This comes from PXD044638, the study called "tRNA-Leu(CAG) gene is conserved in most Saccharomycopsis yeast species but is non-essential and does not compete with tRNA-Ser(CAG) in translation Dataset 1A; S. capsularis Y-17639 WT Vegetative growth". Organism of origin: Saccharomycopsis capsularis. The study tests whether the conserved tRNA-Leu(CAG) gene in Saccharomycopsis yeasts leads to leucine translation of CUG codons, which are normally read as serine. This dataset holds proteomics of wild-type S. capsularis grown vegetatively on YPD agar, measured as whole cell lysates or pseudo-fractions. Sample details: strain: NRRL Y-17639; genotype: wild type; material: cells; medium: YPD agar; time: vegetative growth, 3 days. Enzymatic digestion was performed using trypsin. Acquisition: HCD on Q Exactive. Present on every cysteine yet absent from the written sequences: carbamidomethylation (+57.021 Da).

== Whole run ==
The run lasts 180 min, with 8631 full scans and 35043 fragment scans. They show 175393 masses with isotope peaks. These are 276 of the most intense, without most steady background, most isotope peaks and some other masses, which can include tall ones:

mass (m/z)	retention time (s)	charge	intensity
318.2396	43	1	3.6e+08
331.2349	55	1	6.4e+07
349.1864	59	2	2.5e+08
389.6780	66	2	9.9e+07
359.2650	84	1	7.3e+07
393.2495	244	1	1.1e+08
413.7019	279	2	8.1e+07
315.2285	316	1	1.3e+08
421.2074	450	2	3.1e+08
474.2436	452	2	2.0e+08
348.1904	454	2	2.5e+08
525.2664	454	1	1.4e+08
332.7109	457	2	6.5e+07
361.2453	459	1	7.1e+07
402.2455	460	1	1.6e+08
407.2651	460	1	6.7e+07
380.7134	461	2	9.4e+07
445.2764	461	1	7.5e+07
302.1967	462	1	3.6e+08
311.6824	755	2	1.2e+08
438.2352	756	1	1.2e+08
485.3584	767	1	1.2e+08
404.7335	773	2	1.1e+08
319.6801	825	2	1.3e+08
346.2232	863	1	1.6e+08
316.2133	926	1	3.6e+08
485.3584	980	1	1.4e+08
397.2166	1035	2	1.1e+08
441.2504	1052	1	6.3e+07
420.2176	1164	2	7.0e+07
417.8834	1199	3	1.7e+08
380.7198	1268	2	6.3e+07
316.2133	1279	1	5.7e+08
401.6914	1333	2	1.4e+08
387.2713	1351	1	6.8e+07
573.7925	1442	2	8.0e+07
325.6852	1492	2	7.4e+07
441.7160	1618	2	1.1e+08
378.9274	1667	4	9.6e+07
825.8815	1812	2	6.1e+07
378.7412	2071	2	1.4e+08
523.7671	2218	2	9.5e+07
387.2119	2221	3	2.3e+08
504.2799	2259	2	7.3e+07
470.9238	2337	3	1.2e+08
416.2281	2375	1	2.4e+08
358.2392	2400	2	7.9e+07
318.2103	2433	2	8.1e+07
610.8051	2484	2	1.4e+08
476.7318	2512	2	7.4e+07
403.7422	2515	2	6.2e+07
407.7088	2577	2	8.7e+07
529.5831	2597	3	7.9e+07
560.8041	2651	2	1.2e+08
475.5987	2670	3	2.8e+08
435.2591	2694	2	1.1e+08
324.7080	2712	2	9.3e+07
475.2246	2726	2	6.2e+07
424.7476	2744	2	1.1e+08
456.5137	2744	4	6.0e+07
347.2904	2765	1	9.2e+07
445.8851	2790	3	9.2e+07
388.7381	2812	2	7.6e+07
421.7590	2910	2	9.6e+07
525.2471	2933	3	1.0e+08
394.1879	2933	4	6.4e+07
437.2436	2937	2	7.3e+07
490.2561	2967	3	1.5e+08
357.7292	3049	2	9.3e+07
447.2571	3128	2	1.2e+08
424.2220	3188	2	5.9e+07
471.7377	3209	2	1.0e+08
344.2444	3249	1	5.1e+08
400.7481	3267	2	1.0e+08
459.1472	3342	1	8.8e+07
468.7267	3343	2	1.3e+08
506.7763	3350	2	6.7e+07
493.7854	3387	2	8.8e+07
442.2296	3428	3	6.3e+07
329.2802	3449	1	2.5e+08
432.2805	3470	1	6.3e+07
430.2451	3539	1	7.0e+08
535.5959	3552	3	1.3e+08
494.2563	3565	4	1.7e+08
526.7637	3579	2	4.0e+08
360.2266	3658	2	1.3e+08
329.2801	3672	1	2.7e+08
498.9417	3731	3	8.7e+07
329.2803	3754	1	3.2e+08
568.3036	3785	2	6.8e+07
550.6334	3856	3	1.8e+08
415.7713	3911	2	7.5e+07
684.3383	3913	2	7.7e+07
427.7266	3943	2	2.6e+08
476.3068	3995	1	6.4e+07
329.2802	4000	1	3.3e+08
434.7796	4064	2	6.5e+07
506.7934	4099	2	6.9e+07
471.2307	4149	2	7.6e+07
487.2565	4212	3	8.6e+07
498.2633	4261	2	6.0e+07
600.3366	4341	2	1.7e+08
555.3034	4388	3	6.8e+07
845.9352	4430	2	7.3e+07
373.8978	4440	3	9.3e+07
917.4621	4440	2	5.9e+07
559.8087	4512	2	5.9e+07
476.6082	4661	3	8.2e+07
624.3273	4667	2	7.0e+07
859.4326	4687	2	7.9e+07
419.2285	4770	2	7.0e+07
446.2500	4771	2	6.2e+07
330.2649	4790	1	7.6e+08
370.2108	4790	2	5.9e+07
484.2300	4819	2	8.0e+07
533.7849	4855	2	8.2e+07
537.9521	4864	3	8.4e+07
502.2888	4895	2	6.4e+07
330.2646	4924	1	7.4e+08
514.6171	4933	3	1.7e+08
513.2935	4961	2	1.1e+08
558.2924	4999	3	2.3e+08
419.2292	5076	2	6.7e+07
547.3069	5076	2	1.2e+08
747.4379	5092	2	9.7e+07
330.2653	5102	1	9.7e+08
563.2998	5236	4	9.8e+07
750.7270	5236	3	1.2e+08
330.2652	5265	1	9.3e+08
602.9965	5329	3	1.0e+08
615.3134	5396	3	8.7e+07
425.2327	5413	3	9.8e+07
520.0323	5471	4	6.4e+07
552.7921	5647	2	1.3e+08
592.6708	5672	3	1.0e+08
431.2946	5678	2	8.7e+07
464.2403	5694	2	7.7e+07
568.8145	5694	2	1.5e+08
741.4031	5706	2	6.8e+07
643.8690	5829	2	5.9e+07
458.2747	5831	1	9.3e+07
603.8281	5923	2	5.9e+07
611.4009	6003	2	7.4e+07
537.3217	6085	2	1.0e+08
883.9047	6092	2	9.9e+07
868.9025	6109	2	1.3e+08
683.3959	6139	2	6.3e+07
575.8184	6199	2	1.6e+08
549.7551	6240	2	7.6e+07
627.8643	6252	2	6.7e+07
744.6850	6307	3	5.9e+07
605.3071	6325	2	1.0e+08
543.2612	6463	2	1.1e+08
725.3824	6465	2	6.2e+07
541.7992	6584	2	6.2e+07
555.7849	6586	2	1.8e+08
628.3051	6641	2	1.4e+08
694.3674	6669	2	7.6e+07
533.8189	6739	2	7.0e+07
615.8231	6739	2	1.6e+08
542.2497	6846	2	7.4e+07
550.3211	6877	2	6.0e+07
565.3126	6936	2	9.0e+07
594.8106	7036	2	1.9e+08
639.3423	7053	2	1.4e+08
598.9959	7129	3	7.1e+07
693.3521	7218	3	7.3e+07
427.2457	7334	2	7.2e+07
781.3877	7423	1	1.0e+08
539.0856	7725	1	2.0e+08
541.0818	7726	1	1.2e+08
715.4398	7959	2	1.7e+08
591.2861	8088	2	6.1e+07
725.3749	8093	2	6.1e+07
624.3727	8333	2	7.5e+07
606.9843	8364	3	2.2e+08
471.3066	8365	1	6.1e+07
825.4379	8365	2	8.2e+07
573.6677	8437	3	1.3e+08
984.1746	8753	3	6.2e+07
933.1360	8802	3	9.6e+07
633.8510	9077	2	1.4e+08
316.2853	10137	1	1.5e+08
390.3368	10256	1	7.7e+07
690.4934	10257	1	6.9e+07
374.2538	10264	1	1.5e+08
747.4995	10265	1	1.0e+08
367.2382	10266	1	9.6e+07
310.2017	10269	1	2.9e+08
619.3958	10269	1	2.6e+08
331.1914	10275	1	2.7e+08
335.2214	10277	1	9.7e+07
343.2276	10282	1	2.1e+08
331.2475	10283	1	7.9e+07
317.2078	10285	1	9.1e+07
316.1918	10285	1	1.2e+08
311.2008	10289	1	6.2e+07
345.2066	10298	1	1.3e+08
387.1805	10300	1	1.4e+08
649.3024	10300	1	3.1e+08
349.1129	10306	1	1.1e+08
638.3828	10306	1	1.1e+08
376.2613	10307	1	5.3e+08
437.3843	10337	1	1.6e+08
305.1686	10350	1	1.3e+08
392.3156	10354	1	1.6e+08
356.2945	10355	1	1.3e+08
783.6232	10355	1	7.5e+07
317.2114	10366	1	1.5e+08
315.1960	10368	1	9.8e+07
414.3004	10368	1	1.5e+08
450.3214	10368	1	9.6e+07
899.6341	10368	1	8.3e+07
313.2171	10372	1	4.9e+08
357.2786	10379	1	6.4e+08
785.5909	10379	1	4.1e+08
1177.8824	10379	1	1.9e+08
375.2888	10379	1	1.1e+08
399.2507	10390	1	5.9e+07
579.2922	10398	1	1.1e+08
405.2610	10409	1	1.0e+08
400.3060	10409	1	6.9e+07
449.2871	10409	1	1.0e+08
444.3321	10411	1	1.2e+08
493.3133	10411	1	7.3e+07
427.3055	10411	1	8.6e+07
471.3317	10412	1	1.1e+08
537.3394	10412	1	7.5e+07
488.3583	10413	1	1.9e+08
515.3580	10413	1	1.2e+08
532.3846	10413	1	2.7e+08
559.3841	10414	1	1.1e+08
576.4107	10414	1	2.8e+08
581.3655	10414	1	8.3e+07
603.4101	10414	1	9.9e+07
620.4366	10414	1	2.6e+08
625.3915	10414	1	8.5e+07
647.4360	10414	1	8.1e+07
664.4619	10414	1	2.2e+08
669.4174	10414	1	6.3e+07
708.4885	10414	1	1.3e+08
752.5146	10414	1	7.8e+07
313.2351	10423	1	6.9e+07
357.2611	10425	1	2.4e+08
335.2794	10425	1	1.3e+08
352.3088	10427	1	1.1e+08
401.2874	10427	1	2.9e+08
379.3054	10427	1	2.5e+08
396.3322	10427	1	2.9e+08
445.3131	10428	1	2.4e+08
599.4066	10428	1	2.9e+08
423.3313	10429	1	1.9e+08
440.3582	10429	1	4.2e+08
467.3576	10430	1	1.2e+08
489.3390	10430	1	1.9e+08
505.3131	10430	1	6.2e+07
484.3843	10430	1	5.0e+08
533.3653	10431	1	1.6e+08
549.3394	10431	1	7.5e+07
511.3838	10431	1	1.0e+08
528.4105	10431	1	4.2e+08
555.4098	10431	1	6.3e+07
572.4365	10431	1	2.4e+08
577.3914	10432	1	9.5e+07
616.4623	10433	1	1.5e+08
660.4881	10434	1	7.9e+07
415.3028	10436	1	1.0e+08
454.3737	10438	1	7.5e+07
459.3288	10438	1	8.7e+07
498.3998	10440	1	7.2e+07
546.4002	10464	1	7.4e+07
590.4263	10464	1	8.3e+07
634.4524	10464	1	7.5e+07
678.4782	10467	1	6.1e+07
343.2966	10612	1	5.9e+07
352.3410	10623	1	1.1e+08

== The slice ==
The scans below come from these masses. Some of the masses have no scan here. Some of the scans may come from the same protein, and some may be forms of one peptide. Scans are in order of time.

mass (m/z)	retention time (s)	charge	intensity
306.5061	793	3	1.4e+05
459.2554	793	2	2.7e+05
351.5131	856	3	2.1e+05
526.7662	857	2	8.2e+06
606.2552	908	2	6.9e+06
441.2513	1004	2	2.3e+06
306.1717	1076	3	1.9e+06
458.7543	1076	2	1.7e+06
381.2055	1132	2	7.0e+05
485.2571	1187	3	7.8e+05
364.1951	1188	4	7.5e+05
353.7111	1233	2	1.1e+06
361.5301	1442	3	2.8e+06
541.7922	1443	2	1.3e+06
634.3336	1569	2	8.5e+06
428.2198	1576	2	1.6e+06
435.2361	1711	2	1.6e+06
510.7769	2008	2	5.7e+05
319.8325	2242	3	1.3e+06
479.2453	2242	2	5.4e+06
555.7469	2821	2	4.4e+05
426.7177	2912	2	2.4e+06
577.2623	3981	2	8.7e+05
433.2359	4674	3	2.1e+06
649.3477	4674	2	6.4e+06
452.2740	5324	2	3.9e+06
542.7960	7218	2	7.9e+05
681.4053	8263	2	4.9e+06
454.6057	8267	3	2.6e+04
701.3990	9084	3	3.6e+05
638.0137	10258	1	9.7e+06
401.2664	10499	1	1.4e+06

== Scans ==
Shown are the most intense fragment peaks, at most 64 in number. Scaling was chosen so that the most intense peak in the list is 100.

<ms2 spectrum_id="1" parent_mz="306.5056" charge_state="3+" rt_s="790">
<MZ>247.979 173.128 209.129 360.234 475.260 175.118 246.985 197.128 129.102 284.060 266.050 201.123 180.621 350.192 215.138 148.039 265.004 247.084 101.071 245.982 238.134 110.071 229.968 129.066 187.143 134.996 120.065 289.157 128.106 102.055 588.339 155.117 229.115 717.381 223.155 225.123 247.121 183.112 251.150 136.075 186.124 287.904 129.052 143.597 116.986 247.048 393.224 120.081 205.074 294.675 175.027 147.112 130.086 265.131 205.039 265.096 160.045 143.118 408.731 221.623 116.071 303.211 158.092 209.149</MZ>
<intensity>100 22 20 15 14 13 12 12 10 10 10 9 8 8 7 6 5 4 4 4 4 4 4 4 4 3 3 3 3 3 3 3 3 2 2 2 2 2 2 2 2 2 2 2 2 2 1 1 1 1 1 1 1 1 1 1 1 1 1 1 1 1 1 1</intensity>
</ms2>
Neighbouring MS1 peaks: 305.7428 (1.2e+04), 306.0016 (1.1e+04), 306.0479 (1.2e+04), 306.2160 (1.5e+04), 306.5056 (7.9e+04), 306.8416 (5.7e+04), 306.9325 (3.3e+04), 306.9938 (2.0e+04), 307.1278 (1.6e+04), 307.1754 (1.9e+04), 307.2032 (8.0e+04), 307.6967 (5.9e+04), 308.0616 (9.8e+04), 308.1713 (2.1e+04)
Assignments: 175.118 (y1 +R), 303.211 (y2 +K), 360.234 (y3 +G), 180.621 (y3^2+), 475.260 (y4 +D), 238.134 (y4^2+), 588.339 (y5 +I), 294.675 (y5^2+), 717.381 (y6 +E), 408.731 (y7^2+ +V), 201.123 (b2 +TV), 158.092 (y1-NH3), 143.597 (y2-NH3^2+), 350.192 (y6-H2O^2+), 183.112 (b2-H2O), 173.128 (a2), 102.055 (Imm-E)
Rank 1: TVEIDGKR [0.99]
From: Rab family GTPase (DASC09_030390, A0AAV5QMN9, Saccharomycopsis crataegensis)

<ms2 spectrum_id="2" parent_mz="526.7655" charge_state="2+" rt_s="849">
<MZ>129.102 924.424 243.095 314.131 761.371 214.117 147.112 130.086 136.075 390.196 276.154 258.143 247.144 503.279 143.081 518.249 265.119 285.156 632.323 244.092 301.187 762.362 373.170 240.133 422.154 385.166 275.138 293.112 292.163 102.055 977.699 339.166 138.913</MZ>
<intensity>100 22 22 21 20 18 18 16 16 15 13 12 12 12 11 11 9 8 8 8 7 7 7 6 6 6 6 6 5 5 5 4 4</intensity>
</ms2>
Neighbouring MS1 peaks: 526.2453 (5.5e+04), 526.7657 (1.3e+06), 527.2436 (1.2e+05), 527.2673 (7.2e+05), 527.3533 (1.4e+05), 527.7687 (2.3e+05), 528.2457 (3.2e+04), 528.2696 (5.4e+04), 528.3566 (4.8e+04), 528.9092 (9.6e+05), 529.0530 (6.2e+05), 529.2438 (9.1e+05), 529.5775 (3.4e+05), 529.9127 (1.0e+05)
Assignments: 147.112 (y1 +K), 276.154 (y2 +E), 390.196 (y3 +N), 503.279 (y4 +L), 632.323 (y5 +E), 761.371 (y6 +E), 924.424 (y7 +Y), 292.163 (b2 +KY), 129.102 (y1-H2O), 130.086 (y1-NH3), 258.143 (y2-H2O), 373.170 (y3-NH3), 275.138 (b2-NH3), 518.249 (p-NH3^2+), 244.092 (int(NE)), 265.119 (int(YE-CO)), 293.112 (int(YE)), 422.154 (int(YEE)), 102.055 (Imm-E), 136.075 (Imm-Y)
Rank 1: KYEELNEK [0.99]
From: Tropomyosin (DASC09_009160, A0AAV5QFT6, Saccharomycopsis crataegensis)

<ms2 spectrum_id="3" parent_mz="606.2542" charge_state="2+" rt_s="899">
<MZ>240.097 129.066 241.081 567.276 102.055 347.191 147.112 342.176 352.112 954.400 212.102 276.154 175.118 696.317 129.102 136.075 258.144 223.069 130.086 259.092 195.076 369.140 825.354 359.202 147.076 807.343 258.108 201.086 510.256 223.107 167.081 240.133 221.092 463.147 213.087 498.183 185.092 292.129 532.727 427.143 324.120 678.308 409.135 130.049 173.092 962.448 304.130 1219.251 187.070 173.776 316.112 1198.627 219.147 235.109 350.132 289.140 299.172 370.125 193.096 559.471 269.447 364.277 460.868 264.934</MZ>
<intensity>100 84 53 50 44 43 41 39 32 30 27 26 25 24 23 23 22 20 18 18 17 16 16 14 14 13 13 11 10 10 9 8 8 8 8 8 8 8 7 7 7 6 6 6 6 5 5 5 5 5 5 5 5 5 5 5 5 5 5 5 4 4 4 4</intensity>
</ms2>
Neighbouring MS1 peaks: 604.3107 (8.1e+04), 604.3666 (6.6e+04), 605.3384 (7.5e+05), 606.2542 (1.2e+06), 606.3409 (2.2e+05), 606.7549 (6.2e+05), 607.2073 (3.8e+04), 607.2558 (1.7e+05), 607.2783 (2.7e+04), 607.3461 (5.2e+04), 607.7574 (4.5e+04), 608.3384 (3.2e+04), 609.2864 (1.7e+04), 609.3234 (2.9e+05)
Assignments: 147.112 (y1 +K), 276.154 (y2 +E), 347.191 (y3 +A), 510.256 (y4 +Y), 567.276 (y5 +G), 696.317 (y6 +E), 825.354 (y7 +E), 954.400 (y8 +E), 258.108 (b2 +EQ), 129.102 (y1-H2O), 130.086 (y1-NH3), 258.144 (y2-H2O), 678.308 (y6-H2O), 807.343 (y7-H2O), 532.727 (y9-H2O^2+), 240.097 (b2-H2O), 241.081 (b2-NH3), 369.140 (b3-H2O), 370.125 (b3-NH3), 498.183 (b4-H2O), 102.055 (a1), 173.092 (int(AE-CO)), 187.070 (int(EG)), 193.096 (int(GY-CO)), 201.086 (int(AE)), 221.092 (int(GY)), 235.109 (int(YA)), 259.092 (int(EE)), 292.129 (int(GYA)), 316.112 (int(EEG)), 350.132 (int(EGY)), 136.075 (Imm-Y)
Rank 1: EQEEEGYAEK [0.99]
From: Cytochrome b-c1 complex subunit 6, mitochondrial (DASC09_039230, A0AAV5QR17, Saccharomycopsis crataegensis)

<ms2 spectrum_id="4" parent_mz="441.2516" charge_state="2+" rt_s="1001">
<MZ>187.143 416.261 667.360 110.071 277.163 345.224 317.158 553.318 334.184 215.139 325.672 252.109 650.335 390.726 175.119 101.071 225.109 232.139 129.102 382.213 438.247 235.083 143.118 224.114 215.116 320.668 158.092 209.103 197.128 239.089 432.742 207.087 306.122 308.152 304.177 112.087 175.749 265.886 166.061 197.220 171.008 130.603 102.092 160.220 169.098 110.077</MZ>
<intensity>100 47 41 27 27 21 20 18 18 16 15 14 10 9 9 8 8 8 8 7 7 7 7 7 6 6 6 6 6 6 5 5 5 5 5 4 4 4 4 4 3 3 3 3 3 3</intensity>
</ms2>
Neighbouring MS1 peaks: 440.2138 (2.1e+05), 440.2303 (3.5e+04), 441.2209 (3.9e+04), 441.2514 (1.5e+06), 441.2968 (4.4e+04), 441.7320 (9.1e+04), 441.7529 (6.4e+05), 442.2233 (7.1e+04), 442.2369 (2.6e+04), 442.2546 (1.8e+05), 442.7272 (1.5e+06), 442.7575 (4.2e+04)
Assignments: 175.119 (y1 +R), 232.139 (y2 +G), 345.224 (y3 +L), 416.261 (y4 +A), 553.318 (y5 +H), 277.163 (y5^2+), 667.360 (y6 +N), 334.184 (y6^2+), 390.726 (y7^2+ +L), 215.139 (b2 +TL), 158.092 (y1-NH3), 215.116 (y2-NH3), 650.335 (y6-NH3), 325.672 (y6-NH3^2+), 382.213 (y7-NH3^2+), 197.128 (b2-H2O), 225.109 (b4-NH3^2+), 187.143 (a2), 209.103 (int(HA)), 224.114 (int(NH-CO)), 252.109 (int(NH)), 110.071 (Imm-H), 112.087 (Imm-R-NH3)
Rank 1: TLNHALGR [0.99]
From: Gvp36 protein (DASC09_048980, A0AAV5QTW2, Saccharomycopsis crataegensis)

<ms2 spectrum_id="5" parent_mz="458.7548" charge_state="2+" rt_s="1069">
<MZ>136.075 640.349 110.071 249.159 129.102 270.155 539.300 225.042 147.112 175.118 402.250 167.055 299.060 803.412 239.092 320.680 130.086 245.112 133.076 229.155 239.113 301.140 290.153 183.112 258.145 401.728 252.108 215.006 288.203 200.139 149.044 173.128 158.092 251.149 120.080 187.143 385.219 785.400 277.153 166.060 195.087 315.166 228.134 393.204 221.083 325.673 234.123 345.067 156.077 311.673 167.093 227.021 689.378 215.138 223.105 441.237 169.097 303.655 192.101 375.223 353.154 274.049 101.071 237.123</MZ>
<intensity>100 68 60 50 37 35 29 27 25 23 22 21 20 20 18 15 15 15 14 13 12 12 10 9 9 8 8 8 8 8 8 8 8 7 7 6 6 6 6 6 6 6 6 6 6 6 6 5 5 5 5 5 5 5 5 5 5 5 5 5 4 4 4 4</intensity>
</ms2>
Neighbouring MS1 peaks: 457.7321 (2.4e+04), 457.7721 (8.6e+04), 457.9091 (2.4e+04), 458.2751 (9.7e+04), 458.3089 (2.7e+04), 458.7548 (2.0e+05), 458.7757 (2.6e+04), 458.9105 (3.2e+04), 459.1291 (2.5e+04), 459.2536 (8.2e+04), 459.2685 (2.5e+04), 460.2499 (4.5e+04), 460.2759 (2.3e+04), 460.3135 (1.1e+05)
Assignments: 175.118 (y1 +R), 288.203 (y2 +I), 402.250 (y3 +N), 539.300 (y4 +H), 270.155 (y4^2+), 640.349 (y5 +T), 320.680 (y5^2+), 803.412 (y6 +Y), 277.153 (b2 +LY), 158.092 (y1-NH3), 385.219 (y3-NH3), 311.673 (y5-H2O^2+), 785.400 (y6-H2O), 393.204 (y6-H2O^2+), 249.159 (a2), 200.139 (int(NI-CO)), 228.134 (int(NI)), 239.113 (int(TH)), 252.108 (int(HN)), 353.154 (int(THN)), 110.071 (Imm-H), 136.075 (Imm-Y)
Rank 1: LYTHNIR [0.99]
From: Endonuclease/exonuclease/phosphatase domain-containing protein (DASC09_039180, A0AAV5QP68, Saccharomycopsis crataegensis)

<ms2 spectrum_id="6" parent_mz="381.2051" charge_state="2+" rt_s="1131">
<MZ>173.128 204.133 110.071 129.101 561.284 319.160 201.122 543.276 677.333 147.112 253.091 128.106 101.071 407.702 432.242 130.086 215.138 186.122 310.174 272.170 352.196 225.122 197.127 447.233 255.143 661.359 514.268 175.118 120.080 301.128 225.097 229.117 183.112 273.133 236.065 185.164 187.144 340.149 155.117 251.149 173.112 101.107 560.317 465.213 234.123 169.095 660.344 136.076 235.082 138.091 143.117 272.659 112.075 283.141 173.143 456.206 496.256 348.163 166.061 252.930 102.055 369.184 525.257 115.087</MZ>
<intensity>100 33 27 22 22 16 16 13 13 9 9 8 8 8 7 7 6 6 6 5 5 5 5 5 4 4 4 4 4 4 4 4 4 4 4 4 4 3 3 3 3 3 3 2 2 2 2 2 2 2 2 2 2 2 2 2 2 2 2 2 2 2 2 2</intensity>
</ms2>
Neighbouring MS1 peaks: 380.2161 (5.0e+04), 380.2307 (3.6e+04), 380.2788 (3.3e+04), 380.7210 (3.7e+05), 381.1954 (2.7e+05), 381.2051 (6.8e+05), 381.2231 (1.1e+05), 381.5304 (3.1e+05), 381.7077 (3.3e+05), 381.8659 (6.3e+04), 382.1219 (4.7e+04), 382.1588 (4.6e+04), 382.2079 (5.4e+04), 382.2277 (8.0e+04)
Assignments: 147.112 (y1 +K), 204.133 (y2 +G), 319.160 (y3 +D), 432.242 (y4 +L), 561.284 (y5 +E), 201.122 (b2 +TV), 129.101 (y1-H2O), 130.086 (y1-NH3), 186.122 (y2-H2O), 543.276 (y5-H2O), 183.112 (b2-H2O), 173.128 (a2), 229.117 (int(VE)), 101.107 (Imm-K), 102.055 (Imm-E)
Rank 1: TVELDGK [0.70] / TVEIDGK [0.30]
I/L variants: identical fragment masses.
From: Rab family GTPase (DASC09_030390, A0AAV5QMN9, Saccharomycopsis crataegensis)

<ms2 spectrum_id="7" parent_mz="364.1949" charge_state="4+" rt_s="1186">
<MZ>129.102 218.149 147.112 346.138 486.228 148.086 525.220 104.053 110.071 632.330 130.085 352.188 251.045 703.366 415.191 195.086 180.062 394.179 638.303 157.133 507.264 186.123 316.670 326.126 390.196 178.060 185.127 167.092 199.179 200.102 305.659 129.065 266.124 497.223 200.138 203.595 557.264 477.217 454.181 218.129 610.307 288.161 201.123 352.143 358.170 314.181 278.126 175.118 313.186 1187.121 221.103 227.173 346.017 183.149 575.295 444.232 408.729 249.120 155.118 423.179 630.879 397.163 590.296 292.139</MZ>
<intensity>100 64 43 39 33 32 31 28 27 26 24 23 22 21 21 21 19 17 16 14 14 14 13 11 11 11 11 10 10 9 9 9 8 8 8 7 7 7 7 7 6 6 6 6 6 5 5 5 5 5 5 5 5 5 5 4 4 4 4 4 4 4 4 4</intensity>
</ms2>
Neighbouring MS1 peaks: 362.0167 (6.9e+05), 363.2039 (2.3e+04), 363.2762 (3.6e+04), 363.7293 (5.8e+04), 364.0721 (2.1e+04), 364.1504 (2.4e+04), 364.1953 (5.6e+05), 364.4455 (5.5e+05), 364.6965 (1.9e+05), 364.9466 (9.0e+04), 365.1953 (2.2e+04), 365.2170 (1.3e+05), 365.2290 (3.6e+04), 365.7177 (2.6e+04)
Assignments: 147.112 (y1 +K), 218.149 (y2 +A), 167.092 (y3^2+ +D), 390.196 (y4 +G), 288.161 (y6^2+ +GK), 632.330 (y7 +G), 316.670 (y7^2+), 703.366 (y8 +A), 352.188 (y8^2+), 408.729 (y9^2+ +I), 326.126 (b3 +MGH), 397.163 (b4 +A), 454.181 (b5 +G), 525.220 (b6 +A), 638.303 (b7 +I), 129.102 (y1-H2O), 130.085 (y1-NH3), 200.138 (y2-H2O), 201.123 (y2-NH3), 497.223 (a6), 610.307 (a7), 129.065 (int(AG)), 157.133 (int(AI-CO)), 185.127 (int(AI)), 186.123 (int(GK)), 195.086 (int(GH)), 199.179 (int(II-CO)), 200.102 (int(AGA)), 227.173 (int(II)), 266.124 (int(GHA)), 313.186 (int(AGAI)), 314.181 (int(AGGK)), 358.170 (int(GKGD)), 104.053 (Imm-M), 110.071 (Imm-H)
Rank 1: MGHAGAIIAGGKGDAK [0.99]
From: Succinate--CoA ligase [ADP-forming] subunit alpha, mitochondrial (DASC09_052170, A0AAV5QTI8, Saccharomycopsis crataegensis)

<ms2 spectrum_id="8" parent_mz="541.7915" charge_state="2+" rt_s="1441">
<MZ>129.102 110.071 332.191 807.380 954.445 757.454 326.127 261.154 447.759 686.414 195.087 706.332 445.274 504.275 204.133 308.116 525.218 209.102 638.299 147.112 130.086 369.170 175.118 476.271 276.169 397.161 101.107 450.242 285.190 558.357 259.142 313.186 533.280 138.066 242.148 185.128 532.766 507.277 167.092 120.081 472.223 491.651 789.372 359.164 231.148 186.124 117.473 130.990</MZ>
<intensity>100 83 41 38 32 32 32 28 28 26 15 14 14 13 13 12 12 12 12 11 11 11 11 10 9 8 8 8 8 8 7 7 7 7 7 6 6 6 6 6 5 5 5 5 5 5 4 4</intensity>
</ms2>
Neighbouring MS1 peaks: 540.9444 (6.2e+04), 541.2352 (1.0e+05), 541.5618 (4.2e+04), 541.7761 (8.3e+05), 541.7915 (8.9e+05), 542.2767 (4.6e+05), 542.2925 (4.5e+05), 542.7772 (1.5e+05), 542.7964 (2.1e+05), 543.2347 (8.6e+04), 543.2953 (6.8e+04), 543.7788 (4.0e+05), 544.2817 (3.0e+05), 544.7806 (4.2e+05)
Against scan 7, this peptide measures about 371.18 Da lighter. Recurring here: scan 7's b3, b4, b6, b7 and y1. Shifted by that mass: that scan's y7 to 261.154 (y3 here), y8 to 332.191 (y4 here).
Assignments: 147.112 (y1 +K), 204.133 (y2 +G), 261.154 (y3 +G), 332.191 (y4 +A), 445.274 (y5 +I), 558.357 (y6 +I), 686.414 (y8 +GA), 757.454 (y9 +A), 447.759 (y10^2+ +H), 476.271 (y11^2+ +G), 326.127 (b3 +MGH), 397.161 (b4 +A), 525.218 (b6 +GA), 638.299 (b7 +I), 129.102 (y1-H2O), 130.086 (y1-NH3), 186.124 (y2-H2O), 308.116 (b3-H2O), 369.170 (a4), 533.280 (p-NH3^2+), 167.092 (int(GH-CO)), 185.128 (int(AI)), 195.087 (int(GH)), 209.102 (int(HA)), 242.148 (int(GAI)), 313.186 (int(AGAI)), 101.107 (Imm-K), 110.071 (Imm-H)
Rank 1: MGHAGAIIAGGK [0.99]
From: Succinate--CoA ligase [ADP-forming] subunit alpha, mitochondrial (DASC09_052170, A0AAV5QTI8, Saccharomycopsis crataegensis)

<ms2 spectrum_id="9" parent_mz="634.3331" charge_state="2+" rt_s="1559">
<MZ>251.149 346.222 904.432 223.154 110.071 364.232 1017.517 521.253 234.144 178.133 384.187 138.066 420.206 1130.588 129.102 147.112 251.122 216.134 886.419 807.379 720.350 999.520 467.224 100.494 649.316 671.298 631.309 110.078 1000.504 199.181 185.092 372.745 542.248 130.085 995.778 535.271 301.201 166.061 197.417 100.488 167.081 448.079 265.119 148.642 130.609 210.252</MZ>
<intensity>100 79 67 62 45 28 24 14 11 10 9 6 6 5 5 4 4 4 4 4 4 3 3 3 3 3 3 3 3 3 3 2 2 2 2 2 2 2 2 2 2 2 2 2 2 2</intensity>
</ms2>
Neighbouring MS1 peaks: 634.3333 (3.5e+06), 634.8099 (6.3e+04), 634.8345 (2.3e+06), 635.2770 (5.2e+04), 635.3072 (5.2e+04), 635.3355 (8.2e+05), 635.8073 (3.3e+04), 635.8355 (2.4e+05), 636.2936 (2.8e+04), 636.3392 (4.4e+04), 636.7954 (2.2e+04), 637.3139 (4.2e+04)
Assignments: 147.112 (y1 +K), 234.144 (y2 +S), 420.206 (y4 +GE), 521.253 (y5 +T), 649.316 (y6 +Q), 720.350 (y7 +A), 807.379 (y8 +S), 904.432 (y9 +P), 1017.517 (y10 +I), 251.149 (b2 +HL), 364.232 (b3 +I), 129.102 (y1-H2O), 130.085 (y1-NH3), 216.134 (y2-H2O), 886.419 (y9-H2O), 346.222 (b3-H2O), 223.154 (a2), 167.081 (int(PS-H2O)), 185.092 (int(PS)), 384.187 (int(PSAQ)), 110.071 (Imm-H)
Rank 1: HLIPSAQTGESK [0.99]
From: 14-3-3 family protein (DASC09_063320, A0AAV5QVW4, Saccharomycopsis crataegensis)

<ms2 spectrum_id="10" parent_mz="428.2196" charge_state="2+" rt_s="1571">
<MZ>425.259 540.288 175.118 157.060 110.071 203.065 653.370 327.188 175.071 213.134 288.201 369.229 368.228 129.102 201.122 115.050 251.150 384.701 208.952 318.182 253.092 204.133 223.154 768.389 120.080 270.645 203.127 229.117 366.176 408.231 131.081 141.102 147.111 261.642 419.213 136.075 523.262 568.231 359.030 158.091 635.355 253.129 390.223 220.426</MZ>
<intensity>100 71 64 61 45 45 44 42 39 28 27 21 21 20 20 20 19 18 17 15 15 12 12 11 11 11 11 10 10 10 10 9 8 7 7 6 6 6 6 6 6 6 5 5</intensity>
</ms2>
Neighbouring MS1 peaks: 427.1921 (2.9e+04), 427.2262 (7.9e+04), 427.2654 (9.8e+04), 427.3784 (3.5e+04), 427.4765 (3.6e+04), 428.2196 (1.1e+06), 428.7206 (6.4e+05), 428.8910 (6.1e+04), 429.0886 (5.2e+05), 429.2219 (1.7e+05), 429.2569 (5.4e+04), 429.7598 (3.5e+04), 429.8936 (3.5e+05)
Assignments: 175.118 (y1 +R), 288.201 (y2 +L), 425.259 (y3 +H), 540.288 (y4 +D), 270.645 (y4^2+), 653.370 (y5 +L), 327.188 (y5^2+), 768.389 (y6 +D), 384.701 (y6^2+), 203.065 (b2 +SD), 568.231 (b5 +LDH), 158.091 (y1-NH3), 408.231 (y3-NH3), 523.262 (y4-NH3), 261.642 (y4-H2O^2+), 635.355 (y5-H2O), 318.182 (y5-H2O^2+), 175.071 (a2), 419.213 (p-H2O^2+), 201.122 (int(DL-CO)), 223.154 (int(HL-CO)), 229.117 (int(DL)), 251.150 (int(HL)), 253.092 (int(DH)), 366.176 (int(LDH)), 110.071 (Imm-H)
Rank 1: SDLDHLR [0.99]
From: Rab family GTPase (DASC09_030390, A0AAV5QMN9, Saccharomycopsis crataegensis)

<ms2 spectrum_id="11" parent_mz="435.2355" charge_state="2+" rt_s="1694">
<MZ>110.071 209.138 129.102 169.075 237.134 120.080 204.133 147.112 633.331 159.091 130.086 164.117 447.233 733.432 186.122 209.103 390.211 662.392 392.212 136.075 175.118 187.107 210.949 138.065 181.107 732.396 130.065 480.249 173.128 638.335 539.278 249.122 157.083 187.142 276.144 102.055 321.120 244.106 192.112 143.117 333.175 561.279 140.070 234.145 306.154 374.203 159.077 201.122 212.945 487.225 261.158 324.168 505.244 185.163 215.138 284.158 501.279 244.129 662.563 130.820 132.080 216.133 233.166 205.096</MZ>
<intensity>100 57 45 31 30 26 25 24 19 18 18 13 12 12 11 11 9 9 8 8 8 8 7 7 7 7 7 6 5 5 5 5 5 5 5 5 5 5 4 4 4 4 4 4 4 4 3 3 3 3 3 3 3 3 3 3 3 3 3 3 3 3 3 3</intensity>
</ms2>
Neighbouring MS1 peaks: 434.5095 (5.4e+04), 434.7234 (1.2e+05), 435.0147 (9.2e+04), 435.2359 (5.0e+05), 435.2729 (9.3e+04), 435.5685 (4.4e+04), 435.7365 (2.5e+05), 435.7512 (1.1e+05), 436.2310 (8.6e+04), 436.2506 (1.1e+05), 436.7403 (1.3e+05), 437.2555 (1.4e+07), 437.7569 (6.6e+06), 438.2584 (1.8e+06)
Assignments: 147.112 (y1 +K), 204.133 (y2 +G), 390.211 (y3 +W), 447.233 (y4 +G), 633.331 (y6 +SV), 732.396 (y7 +V), 237.134 (b2 +HV), 324.168 (b3 +S), 480.249 (b5 +VG), 129.102 (y1-H2O), 130.086 (y1-NH3), 186.122 (y2-H2O), 187.107 (y2-NH3), 306.154 (b3-H2O), 209.138 (a2), 244.106 (int(GW)), 244.129 (int(SVG)), 110.071 (Imm-H), 159.091 (Imm-W)
Rank 1: HVSVGWGK [0.99]
From: Elongator complex protein 1 (DASC09_026090, A0AAV5QKY0, Saccharomycopsis crataegensis)

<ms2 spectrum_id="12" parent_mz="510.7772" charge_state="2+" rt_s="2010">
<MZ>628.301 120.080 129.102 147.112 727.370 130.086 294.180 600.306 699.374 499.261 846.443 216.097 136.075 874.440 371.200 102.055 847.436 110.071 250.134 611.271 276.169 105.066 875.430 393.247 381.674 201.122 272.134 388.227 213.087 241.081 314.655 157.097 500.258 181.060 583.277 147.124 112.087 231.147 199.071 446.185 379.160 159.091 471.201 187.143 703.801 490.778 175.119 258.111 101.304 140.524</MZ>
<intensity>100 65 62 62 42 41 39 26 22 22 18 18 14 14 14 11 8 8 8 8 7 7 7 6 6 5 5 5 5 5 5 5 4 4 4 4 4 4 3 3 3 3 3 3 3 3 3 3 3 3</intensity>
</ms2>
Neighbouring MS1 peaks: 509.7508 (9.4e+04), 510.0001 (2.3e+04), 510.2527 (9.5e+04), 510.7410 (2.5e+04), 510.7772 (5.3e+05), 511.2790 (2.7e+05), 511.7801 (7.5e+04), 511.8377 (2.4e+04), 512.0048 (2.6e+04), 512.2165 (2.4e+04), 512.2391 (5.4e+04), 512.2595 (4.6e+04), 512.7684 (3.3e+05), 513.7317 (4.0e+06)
Assignments: 147.112 (y1 +K), 294.180 (y2 +F), 393.247 (y3 +V), 272.134 (b2 +RD), 371.200 (b3 +V), 499.261 (b4 +Q), 250.134 (b4^2+), 628.301 (b5 +E), 314.655 (b5^2+), 727.370 (b6 +V), 874.440 (b7 +F), 129.102 (y1-H2O), 130.086 (y1-NH3), 276.169 (y2-H2O), 611.271 (b5-NH3), 600.306 (a5), 699.374 (a6), 846.443 (a7), 102.055 (Imm-E), 112.087 (Imm-R-NH3), 120.080 (Imm-F)
Rank 1: RDVQEVFK [0.99]
From: RNA helicase (DASC09_051040, A0AAV5QSS6, Saccharomycopsis crataegensis)

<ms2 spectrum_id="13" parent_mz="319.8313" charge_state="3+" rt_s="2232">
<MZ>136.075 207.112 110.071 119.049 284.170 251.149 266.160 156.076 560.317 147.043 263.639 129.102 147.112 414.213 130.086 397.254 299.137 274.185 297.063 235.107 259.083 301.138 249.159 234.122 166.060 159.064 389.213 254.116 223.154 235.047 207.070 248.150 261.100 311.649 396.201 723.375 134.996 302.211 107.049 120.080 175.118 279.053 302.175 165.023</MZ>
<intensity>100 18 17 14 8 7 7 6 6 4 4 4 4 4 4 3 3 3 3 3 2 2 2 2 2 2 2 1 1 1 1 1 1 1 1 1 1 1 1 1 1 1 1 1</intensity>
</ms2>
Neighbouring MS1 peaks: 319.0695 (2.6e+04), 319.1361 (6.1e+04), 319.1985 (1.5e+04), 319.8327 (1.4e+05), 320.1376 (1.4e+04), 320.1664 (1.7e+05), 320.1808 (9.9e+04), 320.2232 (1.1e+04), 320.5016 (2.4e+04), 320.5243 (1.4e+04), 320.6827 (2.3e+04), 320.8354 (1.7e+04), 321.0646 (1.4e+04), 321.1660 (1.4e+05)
Assignments: 147.112 (y1 +K), 284.170 (y2 +H), 397.254 (y3 +L), 560.317 (y4 +Y), 723.375 (y5 +Y), 235.107 (b2 +YA), 129.102 (y1-H2O), 130.086 (y1-NH3), 266.160 (y2-H2O), 207.112 (a2), 223.154 (int(LH-CO)), 251.149 (int(LH)), 414.213 (int(YLH)), 110.071 (Imm-H), 136.075 (Imm-Y)
Rank 1: YAYYLHK [0.99]
From: Dipeptidyl peptidase 3 (DASC09_004660, A0AAV5QEH5, Saccharomycopsis crataegensis)

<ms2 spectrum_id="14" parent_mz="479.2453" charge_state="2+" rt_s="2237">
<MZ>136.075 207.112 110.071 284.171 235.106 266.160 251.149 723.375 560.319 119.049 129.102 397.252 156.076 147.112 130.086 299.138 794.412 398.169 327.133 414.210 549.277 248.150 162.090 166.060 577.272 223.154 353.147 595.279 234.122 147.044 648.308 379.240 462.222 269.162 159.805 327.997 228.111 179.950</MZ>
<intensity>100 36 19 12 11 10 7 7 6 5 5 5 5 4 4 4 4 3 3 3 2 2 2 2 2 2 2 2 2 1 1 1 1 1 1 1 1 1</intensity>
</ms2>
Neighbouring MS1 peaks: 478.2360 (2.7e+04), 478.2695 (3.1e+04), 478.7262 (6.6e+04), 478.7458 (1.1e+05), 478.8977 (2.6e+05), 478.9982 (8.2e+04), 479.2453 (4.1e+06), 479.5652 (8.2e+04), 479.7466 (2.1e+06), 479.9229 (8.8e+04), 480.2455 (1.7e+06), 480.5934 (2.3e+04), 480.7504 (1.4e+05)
Same neutral mass as scan 13, at another charge and at about the same time. The peaks in common include that scan's b2, y1, y2, y3, y4 and y5.
Assignments: 147.112 (y1 +K), 284.171 (y2 +H), 397.252 (y3 +L), 560.319 (y4 +Y), 723.375 (y5 +Y), 794.412 (y6 +A), 235.106 (b2 +YA), 398.169 (b3 +Y), 129.102 (y1-H2O), 130.086 (y1-NH3), 266.160 (y2-H2O), 207.112 (a2), 223.154 (int(LH-CO)), 251.149 (int(LH)), 299.138 (int(YY-CO)), 327.133 (int(YY)), 414.210 (int(YLH)), 577.272 (int(YYLH)), 110.071 (Imm-H), 136.075 (Imm-Y)
Rank 1: YAYYLHK [0.99]
From: Dipeptidyl peptidase 3 (DASC09_004660, A0AAV5QEH5, Saccharomycopsis crataegensis)

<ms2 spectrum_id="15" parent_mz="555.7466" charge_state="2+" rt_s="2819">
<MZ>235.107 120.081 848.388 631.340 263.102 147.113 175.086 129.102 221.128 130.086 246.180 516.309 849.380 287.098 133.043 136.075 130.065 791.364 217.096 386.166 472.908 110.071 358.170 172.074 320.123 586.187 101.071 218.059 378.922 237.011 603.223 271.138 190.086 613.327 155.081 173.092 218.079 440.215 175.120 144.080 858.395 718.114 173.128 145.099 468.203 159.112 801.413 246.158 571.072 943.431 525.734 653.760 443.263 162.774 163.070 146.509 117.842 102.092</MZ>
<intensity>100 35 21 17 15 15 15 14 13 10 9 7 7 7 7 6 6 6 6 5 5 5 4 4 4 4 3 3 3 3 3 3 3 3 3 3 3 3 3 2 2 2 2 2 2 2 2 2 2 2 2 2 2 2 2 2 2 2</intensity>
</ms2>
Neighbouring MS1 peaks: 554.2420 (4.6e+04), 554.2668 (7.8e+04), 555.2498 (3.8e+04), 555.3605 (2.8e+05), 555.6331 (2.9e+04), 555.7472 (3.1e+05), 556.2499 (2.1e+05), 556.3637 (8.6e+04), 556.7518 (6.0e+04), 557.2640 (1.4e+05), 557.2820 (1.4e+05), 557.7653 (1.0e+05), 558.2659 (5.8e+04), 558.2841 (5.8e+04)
Assignments: 147.113 (y1 +K), 246.180 (y2 +V), 516.309 (y5 +GNV), 631.340 (y6 +N(deam)), 791.364 (y7 +C), 848.388 (y8 +G), 263.102 (b2 +DF), 320.123 (b3 +G), 129.102 (y1-H2O), 130.086 (y1-NH3), 235.107 (a2), 218.059 (int(GC)), 271.138 (int(GNV)), 287.098 (int(N(deam)GN)), 386.166 (int(N(deam)GNV)), 120.081 (Imm-F), 133.043 (Imm-C(cam))
Rank 1: DFGCN(deam)GNVVK [0.98]
From: Translation initiation factor eIF1 (DASC09_053930, A0AAV5QVD0, Saccharomycopsis crataegensis)

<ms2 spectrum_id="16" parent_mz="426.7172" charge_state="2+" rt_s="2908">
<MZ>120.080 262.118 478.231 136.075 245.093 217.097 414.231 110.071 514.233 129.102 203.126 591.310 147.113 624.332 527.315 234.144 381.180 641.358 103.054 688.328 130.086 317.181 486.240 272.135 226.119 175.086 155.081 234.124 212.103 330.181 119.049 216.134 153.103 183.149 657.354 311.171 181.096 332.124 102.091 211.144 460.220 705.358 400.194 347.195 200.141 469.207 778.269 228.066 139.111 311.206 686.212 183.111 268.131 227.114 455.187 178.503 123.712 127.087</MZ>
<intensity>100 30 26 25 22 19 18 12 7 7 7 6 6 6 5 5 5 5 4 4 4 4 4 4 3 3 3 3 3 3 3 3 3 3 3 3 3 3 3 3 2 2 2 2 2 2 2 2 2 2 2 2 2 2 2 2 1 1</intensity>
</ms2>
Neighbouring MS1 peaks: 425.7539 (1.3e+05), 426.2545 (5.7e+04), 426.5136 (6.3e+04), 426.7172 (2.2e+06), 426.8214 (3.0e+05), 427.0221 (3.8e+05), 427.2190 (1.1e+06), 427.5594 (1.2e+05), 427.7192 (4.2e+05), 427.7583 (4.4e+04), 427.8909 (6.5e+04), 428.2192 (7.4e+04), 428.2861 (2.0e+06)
Assignments: 147.113 (y1 +K), 234.144 (y2 +S), 381.180 (y3 +M(ox)), 478.231 (y4 +P), 591.310 (y5 +L), 705.358 (y6 +N), 262.118 (b2 +FN), 129.102 (y1-H2O), 130.086 (y1-NH3), 216.134 (y2-H2O), 317.181 (y3-CH4SO), 414.231 (y4-CH4SO), 460.220 (y4-H2O), 527.315 (y5-CH4SO), 641.358 (y6-CH4SO), 688.328 (y6-NH3), 245.093 (b2-NH3), 234.124 (a2), 183.149 (int(LP-CO)), 211.144 (int(LP)), 332.124 (int(PM(ox)S)), 120.080 (Imm-F)
Rank 1: FNLPM(ox)SK [0.99]
From: Gvp36 protein (DASC09_048980, A0AAV5QTW2, Saccharomycopsis crataegensis)

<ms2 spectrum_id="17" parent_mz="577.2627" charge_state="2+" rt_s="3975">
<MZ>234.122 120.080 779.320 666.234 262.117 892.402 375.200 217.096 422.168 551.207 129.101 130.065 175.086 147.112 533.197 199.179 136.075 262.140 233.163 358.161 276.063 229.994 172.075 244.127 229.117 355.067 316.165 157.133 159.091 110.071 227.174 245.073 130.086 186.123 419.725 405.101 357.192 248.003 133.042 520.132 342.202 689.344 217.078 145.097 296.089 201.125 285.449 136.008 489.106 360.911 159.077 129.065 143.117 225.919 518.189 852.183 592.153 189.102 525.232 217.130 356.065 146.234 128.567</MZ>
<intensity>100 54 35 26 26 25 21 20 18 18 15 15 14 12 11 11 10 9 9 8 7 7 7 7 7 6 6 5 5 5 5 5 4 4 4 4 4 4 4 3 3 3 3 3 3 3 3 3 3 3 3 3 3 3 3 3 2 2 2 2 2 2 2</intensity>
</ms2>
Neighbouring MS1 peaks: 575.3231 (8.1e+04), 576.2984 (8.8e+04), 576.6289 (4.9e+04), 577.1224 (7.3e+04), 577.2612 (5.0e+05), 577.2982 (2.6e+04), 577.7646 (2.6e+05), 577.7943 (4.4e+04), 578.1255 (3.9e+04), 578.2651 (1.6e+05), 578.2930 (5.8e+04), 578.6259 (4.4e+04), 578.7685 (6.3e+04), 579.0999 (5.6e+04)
Assignments: 147.112 (y1 +K), 262.140 (y2 +D), 422.168 (y3 +C), 551.207 (y4 +E), 666.234 (y5 +D), 779.320 (y6 +I), 892.402 (y7 +I), 262.117 (b2 +NF), 375.200 (b3 +I), 129.101 (y1-H2O), 130.086 (y1-NH3), 244.127 (y2-H2O), 533.197 (y4-H2O), 357.192 (b3-H2O), 234.122 (a2), 199.179 (int(II-CO)), 217.078 (int(DE-CO)), 227.174 (int(II)), 229.117 (int(ID)), 245.073 (int(DE)), 276.063 (int(CD)), 342.202 (int(IID)), 358.161 (int(IDE)), 518.189 (int(IDEC)), 520.132 (int(DECD)), 120.080 (Imm-F), 133.042 (Imm-C(cam))
Rank 1: NFIIDECDK [0.99]
From: RNA helicase (DASC09_051040, A0AAV5QSS6, Saccharomycopsis crataegensis)

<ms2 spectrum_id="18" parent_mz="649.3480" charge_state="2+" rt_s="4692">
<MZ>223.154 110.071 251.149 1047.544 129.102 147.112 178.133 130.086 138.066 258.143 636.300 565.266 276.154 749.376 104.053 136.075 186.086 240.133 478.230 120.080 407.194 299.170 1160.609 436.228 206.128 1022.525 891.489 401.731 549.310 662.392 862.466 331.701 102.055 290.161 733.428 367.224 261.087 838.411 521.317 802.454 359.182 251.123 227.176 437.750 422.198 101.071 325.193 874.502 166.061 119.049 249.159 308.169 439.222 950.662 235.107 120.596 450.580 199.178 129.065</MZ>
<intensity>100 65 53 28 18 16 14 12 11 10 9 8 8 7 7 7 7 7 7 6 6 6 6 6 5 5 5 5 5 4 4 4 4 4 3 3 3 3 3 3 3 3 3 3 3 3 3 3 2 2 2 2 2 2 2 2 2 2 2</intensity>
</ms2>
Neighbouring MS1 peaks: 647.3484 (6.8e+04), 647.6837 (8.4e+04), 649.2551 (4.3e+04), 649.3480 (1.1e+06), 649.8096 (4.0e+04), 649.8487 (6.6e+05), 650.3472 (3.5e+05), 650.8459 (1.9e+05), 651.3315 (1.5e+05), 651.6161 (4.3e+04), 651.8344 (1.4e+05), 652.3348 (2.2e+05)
Assignments: 147.112 (y1 +K), 276.154 (y2 +E), 407.194 (y3 +M), 478.230 (y4 +A), 565.266 (y5 +S), 636.300 (y6 +A), 749.376 (y7 +L), 862.466 (y8 +L), 1047.544 (y10 +GQ), 251.149 (b2 +HI), 308.169 (b3 +G), 436.228 (b4 +Q), 549.310 (b5 +L), 662.392 (b6 +L), 331.701 (b6^2+), 733.428 (b7 +A), 367.224 (b7^2+), 891.489 (b9 +SA), 1022.525 (b10 +M), 129.102 (y1-H2O), 130.086 (y1-NH3), 258.143 (y2-H2O), 290.161 (b3-H2O), 802.454 (b8-H2O), 401.731 (b8-H2O^2+), 223.154 (a2), 521.317 (a5), 186.086 (int(GQ)), 199.178 (int(LL-CO)), 227.176 (int(LL)), 261.087 (int(ME)), 299.170 (int(IGQ)), 101.071 (Imm-Q), 102.055 (Imm-E), 104.053 (Imm-M), 110.071 (Imm-H)
Rank 1: HIGQLLASAMEK [0.99]
From: Chaperone ATPase (DASC09_038760, A0AAV5QPB2, Saccharomycopsis crataegensis)

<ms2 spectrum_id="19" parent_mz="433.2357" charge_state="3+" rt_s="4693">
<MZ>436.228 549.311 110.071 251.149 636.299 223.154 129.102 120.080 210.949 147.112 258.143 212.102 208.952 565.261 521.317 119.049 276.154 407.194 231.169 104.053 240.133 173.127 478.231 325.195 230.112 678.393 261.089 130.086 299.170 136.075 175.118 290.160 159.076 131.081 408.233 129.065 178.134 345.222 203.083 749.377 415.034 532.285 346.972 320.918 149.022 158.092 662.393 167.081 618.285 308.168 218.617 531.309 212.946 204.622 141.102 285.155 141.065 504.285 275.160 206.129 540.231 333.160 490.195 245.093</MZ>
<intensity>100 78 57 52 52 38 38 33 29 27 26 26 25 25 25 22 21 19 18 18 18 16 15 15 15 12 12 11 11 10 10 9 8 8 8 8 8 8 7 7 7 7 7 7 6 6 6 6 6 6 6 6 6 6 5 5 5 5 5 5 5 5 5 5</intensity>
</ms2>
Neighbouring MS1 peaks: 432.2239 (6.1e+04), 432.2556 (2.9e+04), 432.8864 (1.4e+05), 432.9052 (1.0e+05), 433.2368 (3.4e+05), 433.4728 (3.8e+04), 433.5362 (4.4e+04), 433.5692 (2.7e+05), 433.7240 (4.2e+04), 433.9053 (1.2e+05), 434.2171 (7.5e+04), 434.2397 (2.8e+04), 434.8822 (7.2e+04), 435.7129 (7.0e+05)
Same neutral mass as scan 18, at another charge and at about the same time. Recurring here: that scan's b6, y1, y2, y3, y4, y5, y6 and y7.
Assignments: 147.112 (y1 +K), 276.154 (y2 +E), 407.194 (y3 +M), 478.231 (y4 +A), 565.261 (y5 +S), 636.299 (y6 +A), 749.377 (y7 +L), 251.149 (b2 +HI), 308.168 (b3 +G), 436.228 (b4 +Q), 218.617 (b4^2+), 549.311 (b5 +L), 275.160 (b5^2+), 662.393 (b6 +L), 129.102 (y1-H2O), 130.086 (y1-NH3), 258.143 (y2-H2O), 618.285 (y6-H2O), 290.160 (b3-H2O), 532.285 (b5-NH3), 223.154 (a2), 408.233 (a4), 521.317 (a5), 131.081 (int(AS-CO)), 141.065 (int(AS-H2O)), 159.076 (int(AS)), 203.083 (int(AM)), 212.102 (int(ASA-H2O)), 230.112 (int(ASA)), 261.089 (int(ME)), 299.170 (int(IGQ)), 104.053 (Imm-M), 110.071 (Imm-H)
Rank 1: HIGQLLASAMEK [0.99]
From: Chaperone ATPase (DASC09_038760, A0AAV5QPB2, Saccharomycopsis crataegensis)

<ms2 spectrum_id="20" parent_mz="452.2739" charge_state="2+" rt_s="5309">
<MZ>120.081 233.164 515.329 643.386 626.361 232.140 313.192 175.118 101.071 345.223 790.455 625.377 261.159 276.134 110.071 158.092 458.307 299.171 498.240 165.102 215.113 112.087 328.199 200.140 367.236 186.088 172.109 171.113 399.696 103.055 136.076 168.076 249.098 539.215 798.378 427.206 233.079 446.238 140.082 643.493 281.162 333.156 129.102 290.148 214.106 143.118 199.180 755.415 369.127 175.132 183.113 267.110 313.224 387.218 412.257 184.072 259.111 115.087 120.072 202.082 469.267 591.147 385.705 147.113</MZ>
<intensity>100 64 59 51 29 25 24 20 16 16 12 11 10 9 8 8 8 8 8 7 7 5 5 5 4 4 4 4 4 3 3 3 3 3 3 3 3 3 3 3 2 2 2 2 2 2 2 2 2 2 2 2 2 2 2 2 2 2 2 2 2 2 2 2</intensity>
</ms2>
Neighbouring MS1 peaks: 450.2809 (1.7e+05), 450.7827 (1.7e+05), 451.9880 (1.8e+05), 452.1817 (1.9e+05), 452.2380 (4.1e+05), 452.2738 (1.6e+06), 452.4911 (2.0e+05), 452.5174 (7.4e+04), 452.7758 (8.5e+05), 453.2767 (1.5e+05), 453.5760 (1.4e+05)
Assignments: 175.118 (y1 +R), 232.140 (y2 +G), 345.223 (y3 +I), 458.307 (y4 +L), 515.329 (y5 +G), 643.386 (y6 +Q), 790.455 (y7 +F), 261.159 (b2 +LF), 446.238 (b4 +QG), 158.092 (y1-NH3), 215.113 (y2-NH3), 328.199 (y3-NH3), 626.361 (y6-NH3), 387.218 (y7-NH3^2+), 233.164 (a2), 143.118 (int(GL-CO)), 171.113 (int(GL)), 186.088 (int(QG)), 276.134 (int(FQ)), 299.171 (int(QGL)), 333.156 (int(FQG)), 412.257 (int(QGLI)), 101.071 (Imm-Q), 112.087 (Imm-R-NH3), 120.081 (Imm-F)
Rank 1: LFQGLIGR [0.99]
From: ADP-ribosylation factor (DASC09_007570, A0AAV5QFB2, Saccharomycopsis crataegensis)

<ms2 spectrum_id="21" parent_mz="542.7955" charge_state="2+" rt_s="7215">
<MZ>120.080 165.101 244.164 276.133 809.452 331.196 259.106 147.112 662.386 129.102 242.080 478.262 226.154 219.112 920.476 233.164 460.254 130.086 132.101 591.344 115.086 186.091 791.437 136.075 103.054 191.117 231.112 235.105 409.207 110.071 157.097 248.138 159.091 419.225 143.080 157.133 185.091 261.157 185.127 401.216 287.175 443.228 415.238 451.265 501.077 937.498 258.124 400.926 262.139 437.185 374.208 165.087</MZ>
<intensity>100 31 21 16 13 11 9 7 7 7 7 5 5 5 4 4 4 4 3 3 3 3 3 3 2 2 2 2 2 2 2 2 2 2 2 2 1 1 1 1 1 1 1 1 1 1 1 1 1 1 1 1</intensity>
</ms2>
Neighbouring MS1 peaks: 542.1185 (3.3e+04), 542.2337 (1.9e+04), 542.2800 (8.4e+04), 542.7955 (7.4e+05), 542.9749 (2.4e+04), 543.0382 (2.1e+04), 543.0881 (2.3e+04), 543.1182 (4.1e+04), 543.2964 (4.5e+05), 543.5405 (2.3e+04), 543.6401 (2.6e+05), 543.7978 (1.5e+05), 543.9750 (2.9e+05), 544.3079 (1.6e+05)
Assignments: 147.112 (y1 +K), 244.164 (y2 +P), 331.196 (y3 +S), 478.262 (y4 +F), 591.344 (y5 +L), 662.386 (y6 +A), 809.452 (y7 +F), 937.498 (y8 +Q), 276.133 (b2 +FQ), 129.102 (y1-H2O), 130.086 (y1-NH3), 226.154 (y2-H2O), 460.254 (y4-H2O), 287.175 (y5-H2O^2+), 791.437 (y7-H2O), 258.124 (b2-H2O), 259.106 (b2-NH3), 248.138 (a2), 157.097 (int(SP-CO)), 157.133 (int(AL-CO)), 185.091 (int(SP)), 185.127 (int(AL)), 191.117 (int(FA-CO)), 219.112 (int(FA)), 233.164 (int(LF-CO)), 235.105 (int(FS)), 261.157 (int(LF)), 419.225 (int(ALFS)), 120.080 (Imm-F)
Rank 1: FQFALFSPK [0.99]
From: PH domain-containing protein (DASC09_013810, A0AAV5QH74, Saccharomycopsis crataegensis)

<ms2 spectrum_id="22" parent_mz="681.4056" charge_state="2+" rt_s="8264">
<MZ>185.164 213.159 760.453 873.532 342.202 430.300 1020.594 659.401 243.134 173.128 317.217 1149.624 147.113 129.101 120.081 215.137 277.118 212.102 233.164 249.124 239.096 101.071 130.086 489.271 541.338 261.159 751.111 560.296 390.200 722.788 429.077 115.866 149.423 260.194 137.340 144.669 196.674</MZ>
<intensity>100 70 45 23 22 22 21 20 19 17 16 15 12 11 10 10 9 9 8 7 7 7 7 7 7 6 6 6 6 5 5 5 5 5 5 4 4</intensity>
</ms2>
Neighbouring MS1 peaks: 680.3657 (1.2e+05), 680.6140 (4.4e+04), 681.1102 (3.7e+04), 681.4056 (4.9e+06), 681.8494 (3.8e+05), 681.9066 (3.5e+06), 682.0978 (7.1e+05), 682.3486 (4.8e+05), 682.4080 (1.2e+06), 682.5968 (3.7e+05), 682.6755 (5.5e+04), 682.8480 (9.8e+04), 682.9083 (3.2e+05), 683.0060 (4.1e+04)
Assignments: 147.113 (y1 +K), 260.194 (y2 +L), 317.217 (y3 +G), 430.300 (y4 +L), 659.401 (y6 +TQ), 760.453 (y7 +T), 873.532 (y8 +L), 1020.594 (y9 +F), 213.159 (b2 +VL), 342.202 (b3 +E), 489.271 (b4 +F), 129.101 (y1-H2O), 130.086 (y1-NH3), 541.338 (y5-NH3), 185.164 (a2), 215.137 (int(LT)), 233.164 (int(FL-CO)), 243.134 (int(LE)), 249.124 (int(EF-CO)), 261.159 (int(FL)), 277.118 (int(EF)), 390.200 (int(LEF)), 101.071 (Imm-Q), 120.081 (Imm-F)
Rank 1: VLEFLTTQLGLK [0.99]
From: Translation initiation factor eIF1 (DASC09_053930, A0AAV5QVD0, Saccharomycopsis crataegensis)

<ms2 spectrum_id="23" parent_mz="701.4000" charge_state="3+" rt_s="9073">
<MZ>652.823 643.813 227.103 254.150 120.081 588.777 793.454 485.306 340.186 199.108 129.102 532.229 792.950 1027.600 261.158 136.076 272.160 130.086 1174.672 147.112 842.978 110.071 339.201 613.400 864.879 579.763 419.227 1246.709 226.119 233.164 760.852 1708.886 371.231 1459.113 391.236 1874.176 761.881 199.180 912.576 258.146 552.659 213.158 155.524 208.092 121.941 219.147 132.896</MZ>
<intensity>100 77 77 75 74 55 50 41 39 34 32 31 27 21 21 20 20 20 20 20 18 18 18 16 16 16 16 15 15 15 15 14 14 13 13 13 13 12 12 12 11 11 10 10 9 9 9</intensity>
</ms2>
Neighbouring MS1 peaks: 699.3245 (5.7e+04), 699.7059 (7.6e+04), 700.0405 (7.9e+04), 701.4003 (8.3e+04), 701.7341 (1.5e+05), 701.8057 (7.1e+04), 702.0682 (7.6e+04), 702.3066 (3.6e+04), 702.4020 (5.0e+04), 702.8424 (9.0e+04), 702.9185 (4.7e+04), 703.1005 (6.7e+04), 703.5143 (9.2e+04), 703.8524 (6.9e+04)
Assignments: 147.112 (y1 +K), 485.306 (y4 +PQI), 613.400 (y5 +K), 912.576 (y8 +SLV), 1027.600 (y9 +D), 1174.672 (y10 +F), 792.950 (y14^2+), 272.160 (b3 +ASL), 419.227 (b4 +F), 129.102 (y1-H2O), 130.086 (y1-NH3), 371.231 (y3-NH3), 254.150 (b3-H2O), 339.201 (int(PQI)), 340.186 (int(PEL)), 120.081 (Imm-F), 793.454 (y14^2+ iso1)
Rank 1: ASLFVPELAFDSLVKPQIK [0.99]
From: Dynamin-related GTPase (DASC09_001610, A0AAV5QE43, Saccharomycopsis crataegensis)

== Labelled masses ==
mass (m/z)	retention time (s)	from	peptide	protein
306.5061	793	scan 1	TVEIDGKR	Rab family GTPase (A0AAV5QMN9)
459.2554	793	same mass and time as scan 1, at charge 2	TVEIDGKR	Rab family GTPase (A0AAV5QMN9)
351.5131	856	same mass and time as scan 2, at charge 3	KYEELNEK	Tropomyosin (A0AAV5QFT6)
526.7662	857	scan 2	KYEELNEK	Tropomyosin (A0AAV5QFT6)
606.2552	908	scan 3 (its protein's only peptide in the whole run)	EQEEEGYAEK	Cytochrome b-c1 complex subunit 6, mitochondrial (A0AAV5QR17) (rests on one peptide)
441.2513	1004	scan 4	TLNHALGR	Gvp36 protein (A0AAV5QTW2)
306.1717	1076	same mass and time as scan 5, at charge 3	LYTHNIR	Endonuclease/exonuclease/phosphatase domain-containing protein (A0AAV5QP68)
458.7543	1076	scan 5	LYTHNIR	Endonuclease/exonuclease/phosphatase domain-containing protein (A0AAV5QP68)
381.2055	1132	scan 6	TVELDGK (I or L uncertain)	Rab family GTPase (A0AAV5QMN9)
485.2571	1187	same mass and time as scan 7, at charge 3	MGHAGAIIAGGKGDAK	Succinate--CoA ligase [ADP-forming] subunit alpha, mitochondrial (A0AAV5QTI8)
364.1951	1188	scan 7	MGHAGAIIAGGKGDAK	Succinate--CoA ligase [ADP-forming] subunit alpha, mitochondrial (A0AAV5QTI8)
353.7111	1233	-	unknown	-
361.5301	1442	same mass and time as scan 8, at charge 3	MGHAGAIIAGGK	Succinate--CoA ligase [ADP-forming] subunit alpha, mitochondrial (A0AAV5QTI8)
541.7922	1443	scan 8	MGHAGAIIAGGK	Succinate--CoA ligase [ADP-forming] subunit alpha, mitochondrial (A0AAV5QTI8)
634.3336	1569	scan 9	HLIPSAQTGESK	14-3-3 family protein (A0AAV5QVW4)
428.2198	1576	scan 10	SDLDHLR	Rab family GTPase (A0AAV5QMN9)
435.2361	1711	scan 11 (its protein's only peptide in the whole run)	HVSVGWGK	Elongator complex protein 1 (A0AAV5QKY0) (rests on one peptide)
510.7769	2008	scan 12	RDVQEVFK	RNA helicase (A0AAV5QSS6)
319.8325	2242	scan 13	YAYYLHK	Dipeptidyl peptidase 3 (A0AAV5QEH5)
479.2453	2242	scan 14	YAYYLHK	Dipeptidyl peptidase 3 (A0AAV5QEH5)
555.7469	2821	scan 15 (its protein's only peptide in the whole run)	DFGCN(deam)GNVVK	Translation initiation factor eIF1 (A0AAV5QVD0) (rests on one peptide)
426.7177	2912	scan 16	FNLPM(ox)SK	Gvp36 protein (A0AAV5QTW2)
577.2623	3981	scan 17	NFIIDECDK	RNA helicase (A0AAV5QSS6)
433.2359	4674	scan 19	HIGQLLASAMEK	Chaperone ATPase (A0AAV5QPB2)
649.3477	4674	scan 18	HIGQLLASAMEK	Chaperone ATPase (A0AAV5QPB2)
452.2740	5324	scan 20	LFQGLIGR	ADP-ribosylation factor (A0AAV5QFB2)
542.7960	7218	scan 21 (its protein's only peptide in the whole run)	FQFALFSPK	PH domain-containing protein (A0AAV5QH74) (rests on one peptide)
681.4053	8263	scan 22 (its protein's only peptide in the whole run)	VLEFLTTQLGLK	Translation initiation factor eIF1 (A0AAV5QVD0) (rests on one peptide)
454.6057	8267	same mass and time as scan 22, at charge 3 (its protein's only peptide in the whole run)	VLEFLTTQLGLK	Translation initiation factor eIF1 (A0AAV5QVD0) (rests on one peptide)
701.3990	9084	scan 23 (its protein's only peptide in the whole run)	ASLFVPELAFDSLVKPQIK	Dynamin-related GTPase (A0AAV5QE43) (rests on one peptide)
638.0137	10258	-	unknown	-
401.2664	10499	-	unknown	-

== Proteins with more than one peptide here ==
- Scans 1, 6 and 10: 3 peptides of Rab family GTPase (DASC09_030390, A0AAV5QMN9, Saccharomycopsis crataegensis). These scans cover residues 57-64 and 131-137 of its 220 residues.
- Scans 4 and 16: 2 peptides of Gvp36 protein (DASC09_048980, A0AAV5QTW2, Saccharomycopsis crataegensis). These scans cover residues 131-138 and 192-198 of its 317 residues.
- Scans 7 and 8: 2 peptides of Succinate--CoA ligase [ADP-forming] subunit alpha, mitochondrial (DASC09_052170, A0AAV5QTI8, Saccharomycopsis crataegensis). These scans cover residues 278-293 of its 329 residues.
- Scans 12 and 17: 2 peptides of RNA helicase (DASC09_051040, A0AAV5QSS6, Saccharomycopsis crataegensis). These scans cover residues 199-207 and 216-223 of its 434 residues.
- Scans 15 and 22: 2 peptides of Translation initiation factor eIF1 (DASC09_053930, A0AAV5QVD0, Saccharomycopsis crataegensis). These scans cover residues 62-71 and 89-100 of its 109 residues.